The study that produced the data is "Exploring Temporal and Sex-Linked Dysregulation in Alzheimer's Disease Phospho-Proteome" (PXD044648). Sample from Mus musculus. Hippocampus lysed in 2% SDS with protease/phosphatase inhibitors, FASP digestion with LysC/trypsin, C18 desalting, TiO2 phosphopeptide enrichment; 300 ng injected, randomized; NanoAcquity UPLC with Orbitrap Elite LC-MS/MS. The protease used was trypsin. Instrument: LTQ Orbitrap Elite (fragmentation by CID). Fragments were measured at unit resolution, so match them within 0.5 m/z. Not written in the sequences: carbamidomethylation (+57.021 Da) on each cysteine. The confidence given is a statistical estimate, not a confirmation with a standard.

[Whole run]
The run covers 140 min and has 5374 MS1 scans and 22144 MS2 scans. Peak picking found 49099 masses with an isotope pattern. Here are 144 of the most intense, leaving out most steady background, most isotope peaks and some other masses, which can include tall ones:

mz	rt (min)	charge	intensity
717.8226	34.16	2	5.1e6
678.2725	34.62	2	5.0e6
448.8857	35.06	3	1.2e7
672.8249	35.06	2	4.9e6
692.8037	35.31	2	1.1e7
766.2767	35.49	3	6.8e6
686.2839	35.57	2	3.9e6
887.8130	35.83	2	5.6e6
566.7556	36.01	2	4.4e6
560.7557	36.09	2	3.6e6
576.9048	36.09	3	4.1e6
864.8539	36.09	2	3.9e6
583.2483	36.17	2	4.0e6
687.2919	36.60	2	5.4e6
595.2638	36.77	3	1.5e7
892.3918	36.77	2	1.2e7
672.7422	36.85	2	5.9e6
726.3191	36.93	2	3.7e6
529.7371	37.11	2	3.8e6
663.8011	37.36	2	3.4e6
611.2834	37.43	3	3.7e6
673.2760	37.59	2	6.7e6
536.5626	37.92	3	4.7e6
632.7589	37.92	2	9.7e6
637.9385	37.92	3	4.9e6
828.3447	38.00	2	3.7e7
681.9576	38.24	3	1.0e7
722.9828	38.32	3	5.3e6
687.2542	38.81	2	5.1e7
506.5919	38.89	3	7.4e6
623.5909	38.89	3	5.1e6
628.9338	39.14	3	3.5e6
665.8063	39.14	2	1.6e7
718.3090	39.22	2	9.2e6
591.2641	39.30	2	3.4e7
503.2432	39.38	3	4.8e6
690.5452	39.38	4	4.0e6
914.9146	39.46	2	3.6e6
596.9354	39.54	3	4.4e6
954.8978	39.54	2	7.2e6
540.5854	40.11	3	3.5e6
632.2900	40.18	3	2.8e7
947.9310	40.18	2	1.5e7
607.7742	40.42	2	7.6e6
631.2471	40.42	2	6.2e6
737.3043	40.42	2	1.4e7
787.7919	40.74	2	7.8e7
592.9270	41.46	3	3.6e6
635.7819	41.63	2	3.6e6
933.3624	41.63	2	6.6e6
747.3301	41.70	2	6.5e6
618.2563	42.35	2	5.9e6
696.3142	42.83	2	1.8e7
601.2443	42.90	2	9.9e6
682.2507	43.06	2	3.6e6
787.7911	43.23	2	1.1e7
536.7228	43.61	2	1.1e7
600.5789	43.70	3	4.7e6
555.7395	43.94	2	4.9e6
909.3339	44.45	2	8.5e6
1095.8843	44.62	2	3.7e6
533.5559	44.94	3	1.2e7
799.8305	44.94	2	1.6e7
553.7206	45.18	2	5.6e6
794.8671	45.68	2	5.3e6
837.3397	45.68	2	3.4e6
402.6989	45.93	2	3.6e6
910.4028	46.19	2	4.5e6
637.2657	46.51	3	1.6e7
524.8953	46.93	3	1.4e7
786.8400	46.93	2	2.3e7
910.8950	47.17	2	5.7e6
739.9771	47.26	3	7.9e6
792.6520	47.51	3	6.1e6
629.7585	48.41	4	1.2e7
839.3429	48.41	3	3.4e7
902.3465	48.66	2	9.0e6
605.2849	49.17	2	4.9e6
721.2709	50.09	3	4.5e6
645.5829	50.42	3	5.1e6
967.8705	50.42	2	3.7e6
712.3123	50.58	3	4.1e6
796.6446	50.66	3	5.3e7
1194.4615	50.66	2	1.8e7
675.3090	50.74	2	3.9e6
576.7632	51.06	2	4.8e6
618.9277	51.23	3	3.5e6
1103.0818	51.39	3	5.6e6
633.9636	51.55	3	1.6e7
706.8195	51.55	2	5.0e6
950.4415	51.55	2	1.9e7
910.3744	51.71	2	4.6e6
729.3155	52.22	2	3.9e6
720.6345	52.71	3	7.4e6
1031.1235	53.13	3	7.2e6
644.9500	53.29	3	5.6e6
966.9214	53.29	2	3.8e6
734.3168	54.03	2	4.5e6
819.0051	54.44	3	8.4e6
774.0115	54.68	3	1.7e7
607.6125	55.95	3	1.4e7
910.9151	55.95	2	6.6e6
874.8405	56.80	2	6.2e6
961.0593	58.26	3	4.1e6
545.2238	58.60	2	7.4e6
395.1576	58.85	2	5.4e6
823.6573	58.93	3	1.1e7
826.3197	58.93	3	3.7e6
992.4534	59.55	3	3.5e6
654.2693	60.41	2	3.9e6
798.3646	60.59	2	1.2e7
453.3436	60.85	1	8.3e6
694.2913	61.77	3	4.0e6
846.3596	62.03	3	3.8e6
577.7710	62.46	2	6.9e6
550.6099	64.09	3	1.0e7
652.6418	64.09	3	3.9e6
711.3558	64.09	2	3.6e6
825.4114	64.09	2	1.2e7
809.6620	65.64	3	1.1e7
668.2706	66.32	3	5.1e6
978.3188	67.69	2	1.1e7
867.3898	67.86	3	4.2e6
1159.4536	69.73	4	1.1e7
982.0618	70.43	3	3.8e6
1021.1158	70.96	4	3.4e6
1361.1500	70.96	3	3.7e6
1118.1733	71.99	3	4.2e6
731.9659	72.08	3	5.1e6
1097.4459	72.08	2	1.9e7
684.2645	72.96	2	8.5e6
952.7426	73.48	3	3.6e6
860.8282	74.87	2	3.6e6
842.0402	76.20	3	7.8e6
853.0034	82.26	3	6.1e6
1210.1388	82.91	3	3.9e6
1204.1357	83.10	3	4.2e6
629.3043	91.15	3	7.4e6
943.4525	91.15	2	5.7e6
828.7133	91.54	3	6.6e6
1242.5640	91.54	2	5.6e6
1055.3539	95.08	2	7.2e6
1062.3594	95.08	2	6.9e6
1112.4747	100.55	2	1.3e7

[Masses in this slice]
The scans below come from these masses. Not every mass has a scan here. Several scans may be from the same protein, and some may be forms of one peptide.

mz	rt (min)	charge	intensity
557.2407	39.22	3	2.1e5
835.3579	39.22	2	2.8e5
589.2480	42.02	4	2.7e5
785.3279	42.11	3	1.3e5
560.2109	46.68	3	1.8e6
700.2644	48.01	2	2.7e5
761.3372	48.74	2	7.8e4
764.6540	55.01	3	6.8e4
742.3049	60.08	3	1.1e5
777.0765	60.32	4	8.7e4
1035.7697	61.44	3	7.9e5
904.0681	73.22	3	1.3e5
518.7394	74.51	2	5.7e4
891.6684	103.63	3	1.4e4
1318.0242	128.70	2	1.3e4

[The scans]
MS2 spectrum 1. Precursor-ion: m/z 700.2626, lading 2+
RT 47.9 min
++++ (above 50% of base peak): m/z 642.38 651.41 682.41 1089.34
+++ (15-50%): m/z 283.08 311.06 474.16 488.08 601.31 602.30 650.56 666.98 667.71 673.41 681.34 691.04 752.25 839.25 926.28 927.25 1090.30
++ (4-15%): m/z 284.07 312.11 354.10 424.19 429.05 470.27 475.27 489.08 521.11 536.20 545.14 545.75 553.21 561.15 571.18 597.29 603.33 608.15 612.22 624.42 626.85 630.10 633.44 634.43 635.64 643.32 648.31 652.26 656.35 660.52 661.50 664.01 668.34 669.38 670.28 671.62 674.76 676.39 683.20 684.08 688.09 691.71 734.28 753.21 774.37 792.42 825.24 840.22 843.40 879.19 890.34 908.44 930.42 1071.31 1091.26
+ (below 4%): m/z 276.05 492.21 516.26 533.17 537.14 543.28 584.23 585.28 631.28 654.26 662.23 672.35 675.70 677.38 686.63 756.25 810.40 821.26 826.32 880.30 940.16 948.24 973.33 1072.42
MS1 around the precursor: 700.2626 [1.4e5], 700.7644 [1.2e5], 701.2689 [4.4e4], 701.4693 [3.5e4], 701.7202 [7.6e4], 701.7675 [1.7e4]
Fragment ions: [(354.10, "y3 +PTH"), (521.11, "y4 +S[+79.9663]"), (608.15, "y5 +S"), (752.25, "y7 +GS"), (839.25, "y8 +S"), (926.28, "y9 +S"), (1089.34, "y10 +Y"), (545.14, "y10++"), (626.85, "y11++ +Y"), (311.06, "b2 +FY"), (474.16, "b3 +Y"), (561.15, "b4 +S"), (648.31, "b5 +S"), (792.42, "b7 +GS"), (597.29, "y6-H3PO4"), (654.26, "y7-H3PO4"), (734.28, "y7-H2O"), (821.26, "y8-H2O"), (1071.31, "y10-H2O"), (543.28, "b4-H2O"), (774.37, "b7-H2O"), (948.24, "b9-H3PO4"), (283.08, "a2"), (533.17, "a4"), (651.41, "precursor-H3PO4++"), (691.04, "precursor-H2O++"), (475.27, "b3 13C"), (753.21, "y7 13C"), (840.22, "y8 13C"), (927.25, "y9 13C"), (1072.42, "y10-H2O 13C"), (1090.30, "y10 13C")]
Ranking:
1. FYYSSGSSS[+79.9663]PTH, strong
Source protein: Claudin-11 (Cldn11, Q60771)

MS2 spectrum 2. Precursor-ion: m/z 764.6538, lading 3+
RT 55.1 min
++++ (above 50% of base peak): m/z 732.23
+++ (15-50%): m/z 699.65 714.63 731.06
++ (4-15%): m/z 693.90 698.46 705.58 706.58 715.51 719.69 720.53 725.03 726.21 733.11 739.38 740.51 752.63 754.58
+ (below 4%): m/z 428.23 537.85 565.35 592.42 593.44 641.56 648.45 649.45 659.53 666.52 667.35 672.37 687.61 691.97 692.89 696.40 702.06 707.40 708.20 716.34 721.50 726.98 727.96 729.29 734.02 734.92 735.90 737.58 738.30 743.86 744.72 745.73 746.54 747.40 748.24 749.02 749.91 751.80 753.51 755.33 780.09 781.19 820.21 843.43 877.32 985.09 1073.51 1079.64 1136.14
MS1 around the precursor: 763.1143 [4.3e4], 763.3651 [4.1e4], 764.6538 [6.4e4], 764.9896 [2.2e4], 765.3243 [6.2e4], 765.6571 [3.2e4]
Fragment ions: none
Ranking: not identified

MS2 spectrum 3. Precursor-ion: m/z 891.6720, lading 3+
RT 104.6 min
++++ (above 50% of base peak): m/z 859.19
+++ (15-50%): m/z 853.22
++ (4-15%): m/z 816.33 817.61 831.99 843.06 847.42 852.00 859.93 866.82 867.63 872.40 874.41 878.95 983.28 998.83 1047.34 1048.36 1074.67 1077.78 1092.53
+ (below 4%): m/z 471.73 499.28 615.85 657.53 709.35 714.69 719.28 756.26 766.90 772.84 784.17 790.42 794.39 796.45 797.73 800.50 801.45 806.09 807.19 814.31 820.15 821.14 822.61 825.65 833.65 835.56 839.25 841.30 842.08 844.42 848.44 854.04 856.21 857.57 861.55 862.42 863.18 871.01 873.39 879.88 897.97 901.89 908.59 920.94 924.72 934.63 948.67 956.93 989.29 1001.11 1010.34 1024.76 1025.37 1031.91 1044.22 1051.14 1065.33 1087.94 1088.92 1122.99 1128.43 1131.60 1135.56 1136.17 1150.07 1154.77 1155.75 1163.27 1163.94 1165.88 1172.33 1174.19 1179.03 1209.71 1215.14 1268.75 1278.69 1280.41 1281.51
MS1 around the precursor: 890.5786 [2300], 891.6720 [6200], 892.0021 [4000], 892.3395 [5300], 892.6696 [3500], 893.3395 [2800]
Fragment ions: [(709.35, "y6"), (719.28, "b6"), (859.19, "precursor-H3PO4+++")]
Ranking:
1. S[+79.9663]GSYDEASEEITDS[+79.9663]FWEVGNYK, very weak
2. S[+79.9663]GSYDEAS[+79.9663]EEITDSFWEVGNYK, very weak
3. S[+79.9663]GSYDEASEEIT[+79.9663]DSFWEVGNYK, very weak
4. SGS[+79.9663]YDEASEEITDS[+79.9663]FWEVGNYK, very weak
Same sequence; the site is what is uncertain.
Source protein: Protein kinase C and casein kinase substrate in neurons protein 1 (Pacsin1, Q61644), if the peptide is right

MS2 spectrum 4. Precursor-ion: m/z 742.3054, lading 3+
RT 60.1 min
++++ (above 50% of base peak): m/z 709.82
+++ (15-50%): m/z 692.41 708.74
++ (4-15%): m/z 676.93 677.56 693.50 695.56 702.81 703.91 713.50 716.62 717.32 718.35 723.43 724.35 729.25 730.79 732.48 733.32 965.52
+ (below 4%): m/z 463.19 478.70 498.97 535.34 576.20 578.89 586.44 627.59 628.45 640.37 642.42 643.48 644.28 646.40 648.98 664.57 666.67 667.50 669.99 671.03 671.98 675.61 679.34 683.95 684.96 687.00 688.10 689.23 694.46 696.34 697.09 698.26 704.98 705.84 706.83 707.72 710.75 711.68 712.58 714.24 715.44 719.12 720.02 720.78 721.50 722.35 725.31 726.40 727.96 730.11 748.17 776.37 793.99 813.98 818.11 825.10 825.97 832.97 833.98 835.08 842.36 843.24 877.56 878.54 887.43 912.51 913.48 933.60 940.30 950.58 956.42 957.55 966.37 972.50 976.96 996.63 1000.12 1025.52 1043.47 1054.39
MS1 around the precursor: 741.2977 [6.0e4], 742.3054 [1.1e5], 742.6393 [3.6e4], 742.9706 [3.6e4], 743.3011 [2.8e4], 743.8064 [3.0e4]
Fragment ions: [(463.19, "y3 +CQR"), (576.20, "y4 +L"), (692.41, "y11++"), (713.50, "b13++"), (664.57, "b13-H3PO4++"), (832.97, "b16-H3PO4++"), (709.82, "precursor-H3PO4+++")]
Ranking:
1. KPPEFEGGESLS[+79.9663]SGS[+79.9663]LCQR, weak
2. KPPEFEGGESLS[+79.9663]S[+79.9663]GSLCQR, very weak
3. KPPEFEGGESLSS[+79.9663]GS[+79.9663]LCQR, very weak
Same sequence; the site is what is uncertain.
Source protein: Serine/threonine-protein kinase MARK1 (Mark1, Q8VHJ5)

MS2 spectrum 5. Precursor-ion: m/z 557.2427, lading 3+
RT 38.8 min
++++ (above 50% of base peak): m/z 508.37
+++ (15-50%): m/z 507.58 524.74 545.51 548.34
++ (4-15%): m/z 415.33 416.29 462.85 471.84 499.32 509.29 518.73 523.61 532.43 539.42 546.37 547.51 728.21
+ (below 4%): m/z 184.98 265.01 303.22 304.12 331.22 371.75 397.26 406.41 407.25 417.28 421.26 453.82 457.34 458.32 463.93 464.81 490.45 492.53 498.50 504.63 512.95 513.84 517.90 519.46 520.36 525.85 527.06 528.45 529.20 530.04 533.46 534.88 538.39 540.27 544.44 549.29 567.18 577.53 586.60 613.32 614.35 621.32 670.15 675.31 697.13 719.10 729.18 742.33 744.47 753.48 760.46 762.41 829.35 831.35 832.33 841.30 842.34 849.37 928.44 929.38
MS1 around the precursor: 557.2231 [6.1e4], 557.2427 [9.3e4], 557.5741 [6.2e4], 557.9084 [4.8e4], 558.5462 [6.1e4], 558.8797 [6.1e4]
Fragment ions: [(728.21, "y6"), (841.30, "y7 +L"), (421.26, "y7++"), (928.44, "y8 +S"), (464.81, "y8++"), (499.32, "b5"), (614.35, "b6 +D"), (371.75, "b7++ +Q"), (415.33, "b8++ +S"), (471.84, "b9++ +L"), (762.41, "b14++"), (462.85, "b9-H2O++"), (524.74, "precursor-H3PO4+++"), (729.18, "y6 13C"), (842.34, "y7 13C")]
Ranking:
1. RSPSADQSLDDS[+79.9663]PSK, very strong
Source protein: Potassium voltage-gated channel subfamily KQT member 2 (Kcnq2, Q9Z351)

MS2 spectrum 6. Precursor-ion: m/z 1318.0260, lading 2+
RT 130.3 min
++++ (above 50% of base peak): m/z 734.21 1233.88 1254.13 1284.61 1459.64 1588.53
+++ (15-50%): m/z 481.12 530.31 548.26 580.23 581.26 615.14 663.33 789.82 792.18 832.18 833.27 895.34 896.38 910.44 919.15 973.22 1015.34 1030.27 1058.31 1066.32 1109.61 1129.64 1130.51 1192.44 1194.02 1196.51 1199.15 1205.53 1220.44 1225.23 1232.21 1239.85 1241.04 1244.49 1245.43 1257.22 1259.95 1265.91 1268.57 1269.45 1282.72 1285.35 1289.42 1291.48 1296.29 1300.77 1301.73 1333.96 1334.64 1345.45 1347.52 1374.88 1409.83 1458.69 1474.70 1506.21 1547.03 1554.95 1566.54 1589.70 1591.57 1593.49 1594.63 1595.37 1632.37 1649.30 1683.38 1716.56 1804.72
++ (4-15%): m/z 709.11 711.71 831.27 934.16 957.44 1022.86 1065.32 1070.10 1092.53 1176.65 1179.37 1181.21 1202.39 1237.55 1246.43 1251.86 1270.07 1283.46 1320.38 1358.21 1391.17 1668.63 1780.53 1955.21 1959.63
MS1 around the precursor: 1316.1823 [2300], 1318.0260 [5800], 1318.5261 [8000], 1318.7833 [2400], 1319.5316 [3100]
Fragment ions: [(481.12, "y4"), (580.23, "y5 +V"), (709.11, "y6 +E"), (895.34, "y7 +W"), (1244.49, "y10 +DSF"), (1345.45, "y11 +T"), (1458.69, "y12 +I"), (1716.56, "y14 +EE"), (832.18, "b7"), (919.15, "b8 +S"), (1593.49, "b14"), (734.21, "b7-H3PO4"), (1030.27, "b9-H2O"), (1192.44, "b11-H3PO4"), (1269.45, "precursor-H3PO4++"), (1245.43, "y10 13C"), (1594.63, "b14 13C")]
Ranking:
1. [+42.0106]-S[+79.9663]GSYDEASEEITDSFWEVGNYK, weak
2. [+42.0106]-SGS[+79.9663]YDEASEEITDSFWEVGNYK, very weak
3. [+42.0106]-SGSYDEAS[+79.9663]EEITDSFWEVGNYK, very weak
Same sequence; the site is what is uncertain.
Source protein: Protein kinase C and casein kinase substrate in neurons protein 1 (Pacsin1, Q61644)

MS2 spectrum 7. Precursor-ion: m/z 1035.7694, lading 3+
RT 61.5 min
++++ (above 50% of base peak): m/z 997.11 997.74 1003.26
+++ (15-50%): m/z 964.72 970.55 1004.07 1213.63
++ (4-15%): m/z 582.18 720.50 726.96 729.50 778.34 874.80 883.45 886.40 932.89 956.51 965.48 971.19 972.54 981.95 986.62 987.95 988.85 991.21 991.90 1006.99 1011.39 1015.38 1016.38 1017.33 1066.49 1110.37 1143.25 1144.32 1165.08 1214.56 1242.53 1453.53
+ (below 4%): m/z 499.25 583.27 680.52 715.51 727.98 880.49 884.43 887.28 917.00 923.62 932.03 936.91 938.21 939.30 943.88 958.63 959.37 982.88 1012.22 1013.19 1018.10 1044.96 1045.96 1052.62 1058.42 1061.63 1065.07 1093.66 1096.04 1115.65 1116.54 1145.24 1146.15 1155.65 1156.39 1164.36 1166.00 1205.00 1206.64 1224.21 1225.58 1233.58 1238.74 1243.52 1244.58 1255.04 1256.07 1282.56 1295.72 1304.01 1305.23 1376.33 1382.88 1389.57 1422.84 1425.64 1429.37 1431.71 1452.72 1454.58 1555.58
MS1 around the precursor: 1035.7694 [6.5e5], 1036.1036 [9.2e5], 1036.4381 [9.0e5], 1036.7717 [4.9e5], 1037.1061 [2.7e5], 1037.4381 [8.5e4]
Fragment ions: [(886.40, "y6"), (1452.72, "y28++"), (1003.26, "precursor-H3PO4+++"), (887.28, "y6 13C")]
Ranking:
1. AEGATLSNATGAVESTSQAGDRGSVS[+79.9663]S[+79.9663]YDR as its M+1 isotope, very weak
2. AEGATLSNATGAVESTSQAGDRGS[+79.9663]VS[+79.9663]SYDR as its M+1 isotope, very weak
3. AEGATLSNATGAVESTSQAGDRGS[+79.9663]VSS[+79.9663]YDR as its M+1 isotope, very weak
Same sequence; the site is what is uncertain.
Source protein: Protein kinase C and casein kinase substrate in neurons protein 1 (Pacsin1, Q61644), if the peptide is right

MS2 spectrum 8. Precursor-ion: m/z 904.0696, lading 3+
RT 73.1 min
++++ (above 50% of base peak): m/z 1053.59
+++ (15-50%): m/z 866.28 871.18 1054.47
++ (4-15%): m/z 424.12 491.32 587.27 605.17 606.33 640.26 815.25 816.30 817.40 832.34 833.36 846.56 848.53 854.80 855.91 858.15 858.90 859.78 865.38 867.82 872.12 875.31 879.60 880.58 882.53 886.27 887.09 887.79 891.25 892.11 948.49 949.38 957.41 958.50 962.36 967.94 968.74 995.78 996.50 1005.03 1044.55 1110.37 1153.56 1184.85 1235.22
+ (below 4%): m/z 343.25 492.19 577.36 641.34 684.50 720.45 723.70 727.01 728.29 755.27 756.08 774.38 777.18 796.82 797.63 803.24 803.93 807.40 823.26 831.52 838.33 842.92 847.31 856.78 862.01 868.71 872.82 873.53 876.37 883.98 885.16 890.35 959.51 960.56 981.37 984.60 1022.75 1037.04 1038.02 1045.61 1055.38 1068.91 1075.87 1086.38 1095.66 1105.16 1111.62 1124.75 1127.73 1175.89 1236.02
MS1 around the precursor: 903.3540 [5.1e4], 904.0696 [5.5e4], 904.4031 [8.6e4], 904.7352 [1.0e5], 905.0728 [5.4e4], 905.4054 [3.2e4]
Fragment ions: [(343.25, "y3 +APR"), (640.26, "y6 +PAE"), (981.37, "y9 +PED"), (948.49, "y19++"), (1053.59, "y21++ +PI"), (605.17, "b6"), (866.28, "y8-H2O"), (855.91, "y18-H3PO4++"), (816.30, "b18-H3PO4++"), (865.38, "b18++ or b19-H3PO4++")]
Ranking:
1. GAIYSIPISEDGGGGSS[+79.9663]TPEDPAEAPR, very weak
2. GAIYSIPISEDGGGGS[+79.9663]STPEDPAEAPR, very weak
3. GAIYSIPISEDGGGGSST[+79.9663]PEDPAEAPR, very weak
4. GAIYSIPIS[+79.9663]EDGGGGSSTPEDPAEAPR, very weak
Same sequence; the site is what is uncertain.
Source protein: Brevican core protein (Bcan, Q61361)

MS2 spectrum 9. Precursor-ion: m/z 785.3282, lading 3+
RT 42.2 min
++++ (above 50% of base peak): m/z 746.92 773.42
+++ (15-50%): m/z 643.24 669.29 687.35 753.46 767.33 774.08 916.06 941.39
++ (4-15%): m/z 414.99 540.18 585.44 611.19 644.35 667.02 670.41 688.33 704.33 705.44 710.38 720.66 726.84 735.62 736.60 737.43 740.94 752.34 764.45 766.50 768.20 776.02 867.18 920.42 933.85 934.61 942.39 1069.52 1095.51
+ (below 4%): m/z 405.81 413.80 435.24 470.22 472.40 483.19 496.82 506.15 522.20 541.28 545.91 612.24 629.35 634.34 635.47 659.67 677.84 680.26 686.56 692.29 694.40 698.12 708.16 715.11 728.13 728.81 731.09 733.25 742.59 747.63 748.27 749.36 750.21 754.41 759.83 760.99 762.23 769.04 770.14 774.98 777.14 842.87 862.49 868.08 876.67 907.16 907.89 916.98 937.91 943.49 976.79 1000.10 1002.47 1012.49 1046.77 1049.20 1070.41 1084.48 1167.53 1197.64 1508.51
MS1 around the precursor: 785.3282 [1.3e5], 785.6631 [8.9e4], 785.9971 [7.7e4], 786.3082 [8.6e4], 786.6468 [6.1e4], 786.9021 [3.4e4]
Fragment ions: [(470.22, "y4"), (916.06, "y15++"), (611.19, "y15+++"), (1000.10, "y17++ +PA"), (667.02, "y17+++"), (710.38, "y18+++ +E"), (715.11, "b13-H3PO4++"), (1095.51, "b19-H2O++"), (585.44, "y10++ or y5"), (867.18, "y15-H3PO4++ or y14++")]
Ranking:
1. EPEPAPPYHS[+79.9663]PEDSRDHADK, strong
Source protein: Potassium voltage-gated channel subfamily KQT member 2 (Kcnq2, Q9Z351)

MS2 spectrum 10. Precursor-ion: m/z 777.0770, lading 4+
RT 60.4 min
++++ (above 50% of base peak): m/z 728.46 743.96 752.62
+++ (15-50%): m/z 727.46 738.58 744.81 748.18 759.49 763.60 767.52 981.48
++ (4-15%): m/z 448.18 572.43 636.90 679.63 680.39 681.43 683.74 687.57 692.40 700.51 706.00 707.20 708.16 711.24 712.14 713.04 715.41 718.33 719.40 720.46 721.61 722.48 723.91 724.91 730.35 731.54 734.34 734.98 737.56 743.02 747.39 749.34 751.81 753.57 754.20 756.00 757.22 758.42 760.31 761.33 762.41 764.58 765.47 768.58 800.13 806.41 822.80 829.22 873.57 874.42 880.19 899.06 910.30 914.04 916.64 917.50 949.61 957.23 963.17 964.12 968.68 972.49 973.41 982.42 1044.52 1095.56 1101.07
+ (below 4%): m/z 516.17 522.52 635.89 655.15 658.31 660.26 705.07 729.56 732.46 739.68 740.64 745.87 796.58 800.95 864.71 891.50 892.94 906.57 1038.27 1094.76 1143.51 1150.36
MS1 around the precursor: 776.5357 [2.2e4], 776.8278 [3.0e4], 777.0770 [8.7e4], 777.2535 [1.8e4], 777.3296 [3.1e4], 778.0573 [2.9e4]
Fragment ions: [(707.20, "y5"), (806.41, "y6 +V"), (873.57, "y15++"), (981.48, "y17++ +ES"), (916.64, "b10"), (727.46, "b8-NH3"), (765.47, "b17-H3PO4++"), (752.62, "precursor-H3PO4++++"), (708.16, "y5 13C"), (917.50, "b10 13C")]
Ranking:
1. AEGATLSNATGAVESTS[+79.9663]QAGDRGSVSS[+79.9663]YDR as its M+1 isotope, very weak
2. AEGATLSNATGAVESTS[+79.9663]QAGDRGSVS[+79.9663]SYDR as its M+1 isotope, very weak
3. AEGATLSNATGAVESTSQAGDRGS[+79.9663]VSS[+79.9663]YDR as its M+1 isotope, very weak
Same sequence; the site is what is uncertain.
Source protein: Protein kinase C and casein kinase substrate in neurons protein 1 (Pacsin1, Q61644), if the peptide is right

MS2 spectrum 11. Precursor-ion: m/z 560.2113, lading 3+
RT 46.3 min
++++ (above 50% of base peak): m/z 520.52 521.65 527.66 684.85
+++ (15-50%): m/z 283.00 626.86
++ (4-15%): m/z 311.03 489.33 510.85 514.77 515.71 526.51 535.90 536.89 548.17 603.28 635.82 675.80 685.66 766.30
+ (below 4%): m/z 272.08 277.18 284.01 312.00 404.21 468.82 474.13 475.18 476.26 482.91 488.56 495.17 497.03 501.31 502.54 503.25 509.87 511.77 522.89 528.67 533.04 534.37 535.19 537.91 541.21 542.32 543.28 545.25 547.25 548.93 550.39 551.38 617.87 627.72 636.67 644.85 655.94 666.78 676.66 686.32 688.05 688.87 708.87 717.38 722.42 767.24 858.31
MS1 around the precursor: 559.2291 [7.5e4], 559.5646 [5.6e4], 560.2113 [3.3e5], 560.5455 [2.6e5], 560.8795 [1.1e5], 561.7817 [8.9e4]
Fragment ions: [(476.26, "y9++"), (684.85, "y12++ +YSS[+79.9663]"), (766.30, "y13++ +Y"), (311.03, "b2 +FY"), (474.13, "b3 +Y"), (510.85, "y10-H3PO4++"), (635.82, "y12-H3PO4++"), (675.80, "y12-H2O++"), (514.77, "b9-H3PO4++"), (283.00, "a2"), (527.66, "precursor-H3PO4+++"), (475.18, "b3 13C")]
Ranking:
1. FYYSS[+79.9663]GSSS[+79.9663]PTHAK, weak
2. FYYS[+79.9663]SGSSS[+79.9663]PTHAK, very weak
3. FYYSS[+79.9663]GSS[+79.9663]SPTHAK, very weak
4. FYYSSGS[+79.9663]SS[+79.9663]PTHAK, very weak
Same sequence; the site is what is uncertain.
Source protein: Claudin-11 (Cldn11, Q60771)

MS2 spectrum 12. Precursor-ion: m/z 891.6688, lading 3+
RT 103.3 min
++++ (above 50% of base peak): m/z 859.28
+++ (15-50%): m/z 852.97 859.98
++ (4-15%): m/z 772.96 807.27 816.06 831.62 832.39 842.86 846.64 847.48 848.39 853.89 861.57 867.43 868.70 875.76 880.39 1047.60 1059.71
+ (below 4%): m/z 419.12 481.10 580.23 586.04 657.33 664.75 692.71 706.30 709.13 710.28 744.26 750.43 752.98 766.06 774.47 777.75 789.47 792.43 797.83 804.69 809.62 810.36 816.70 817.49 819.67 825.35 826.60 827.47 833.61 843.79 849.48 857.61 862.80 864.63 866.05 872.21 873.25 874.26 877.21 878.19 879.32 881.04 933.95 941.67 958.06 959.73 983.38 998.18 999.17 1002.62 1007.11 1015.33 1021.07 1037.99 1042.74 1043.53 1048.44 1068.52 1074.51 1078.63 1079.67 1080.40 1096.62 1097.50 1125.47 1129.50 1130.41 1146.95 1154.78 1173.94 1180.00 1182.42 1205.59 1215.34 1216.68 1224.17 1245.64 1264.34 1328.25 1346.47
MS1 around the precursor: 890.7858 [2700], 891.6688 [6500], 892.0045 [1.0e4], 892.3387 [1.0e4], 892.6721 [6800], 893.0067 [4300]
Fragment ions: [(481.10, "y4"), (580.23, "y5 +V"), (1129.50, "y9"), (816.06, "b14++"), (859.28, "precursor-H3PO4+++"), (1130.41, "y9 13C")]
Ranking:
1. S[+79.9663]GS[+79.9663]YDEASEEITDSFWEVGNYK, very weak
2. S[+79.9663]GSYDEAS[+79.9663]EEITDSFWEVGNYK, very weak
3. SGS[+79.9663]YDEAS[+79.9663]EEITDSFWEVGNYK, very weak
4. S[+79.9663]GSY[+79.9663]DEASEEITDSFWEVGNYK, very weak
Same sequence; the site is what is uncertain.
Source protein: Protein kinase C and casein kinase substrate in neurons protein 1 (Pacsin1, Q61644), if the peptide is right

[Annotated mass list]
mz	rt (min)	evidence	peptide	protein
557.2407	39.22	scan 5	RSPSADQSLDDS[+79.9663]PSK	Kcnq2
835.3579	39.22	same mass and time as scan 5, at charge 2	RSPSADQSLDDS[+79.9663]PSK	Kcnq2
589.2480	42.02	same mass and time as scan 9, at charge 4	EPEPAPPYHS[+79.9663]PEDSRDHADK	Kcnq2
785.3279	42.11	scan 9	EPEPAPPYHS[+79.9663]PEDSRDHADK	Kcnq2
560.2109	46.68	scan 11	FYYSS[+79.9663]GSSS[+79.9663]PTHAK (site uncertain)	Cldn11
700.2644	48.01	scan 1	FYYSSGSSS[+79.9663]PTH	Cldn11
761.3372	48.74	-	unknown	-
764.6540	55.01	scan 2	unknown	-
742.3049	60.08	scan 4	KPPEFEGGESLS[+79.9663]SGS[+79.9663]LCQR (site uncertain)	Mark1
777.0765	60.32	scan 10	AEGATLSNATGAVESTS[+79.9663]QAGDRGSVSS[+79.9663]YDR as its M+1 isotope (only a guess)	Pacsin1, if the peptide is right
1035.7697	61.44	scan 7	AEGATLSNATGAVESTSQAGDRGSVS[+79.9663]S[+79.9663]YDR as its M+1 isotope (only a guess)	Pacsin1, if the peptide is right
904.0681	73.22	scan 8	GAIYSIPISEDGGGGSS[+79.9663]TPEDPAEAPR (site uncertain)	Bcan
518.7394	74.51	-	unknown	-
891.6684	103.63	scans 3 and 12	S[+79.9663]GS[+79.9663]YDEASEEITDSFWEVGNYK (only a guess)	Pacsin1, if the peptide is right
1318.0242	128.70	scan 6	[+42.0106]-S[+79.9663]GSYDEASEEITDSFWEVGNYK (site uncertain)	Pacsin1

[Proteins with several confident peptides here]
- Scans 1 and 11: 2 peptides of Claudin-11 (Cldn11, Q60771). These scans cover residues 190-203 of its 207 residues.
- Scans 5 and 9: 2 peptides of Potassium voltage-gated channel subfamily KQT member 2 (Kcnq2, Q9Z351). These scans cover residues 437-451 and 672-691 of its 759 residues.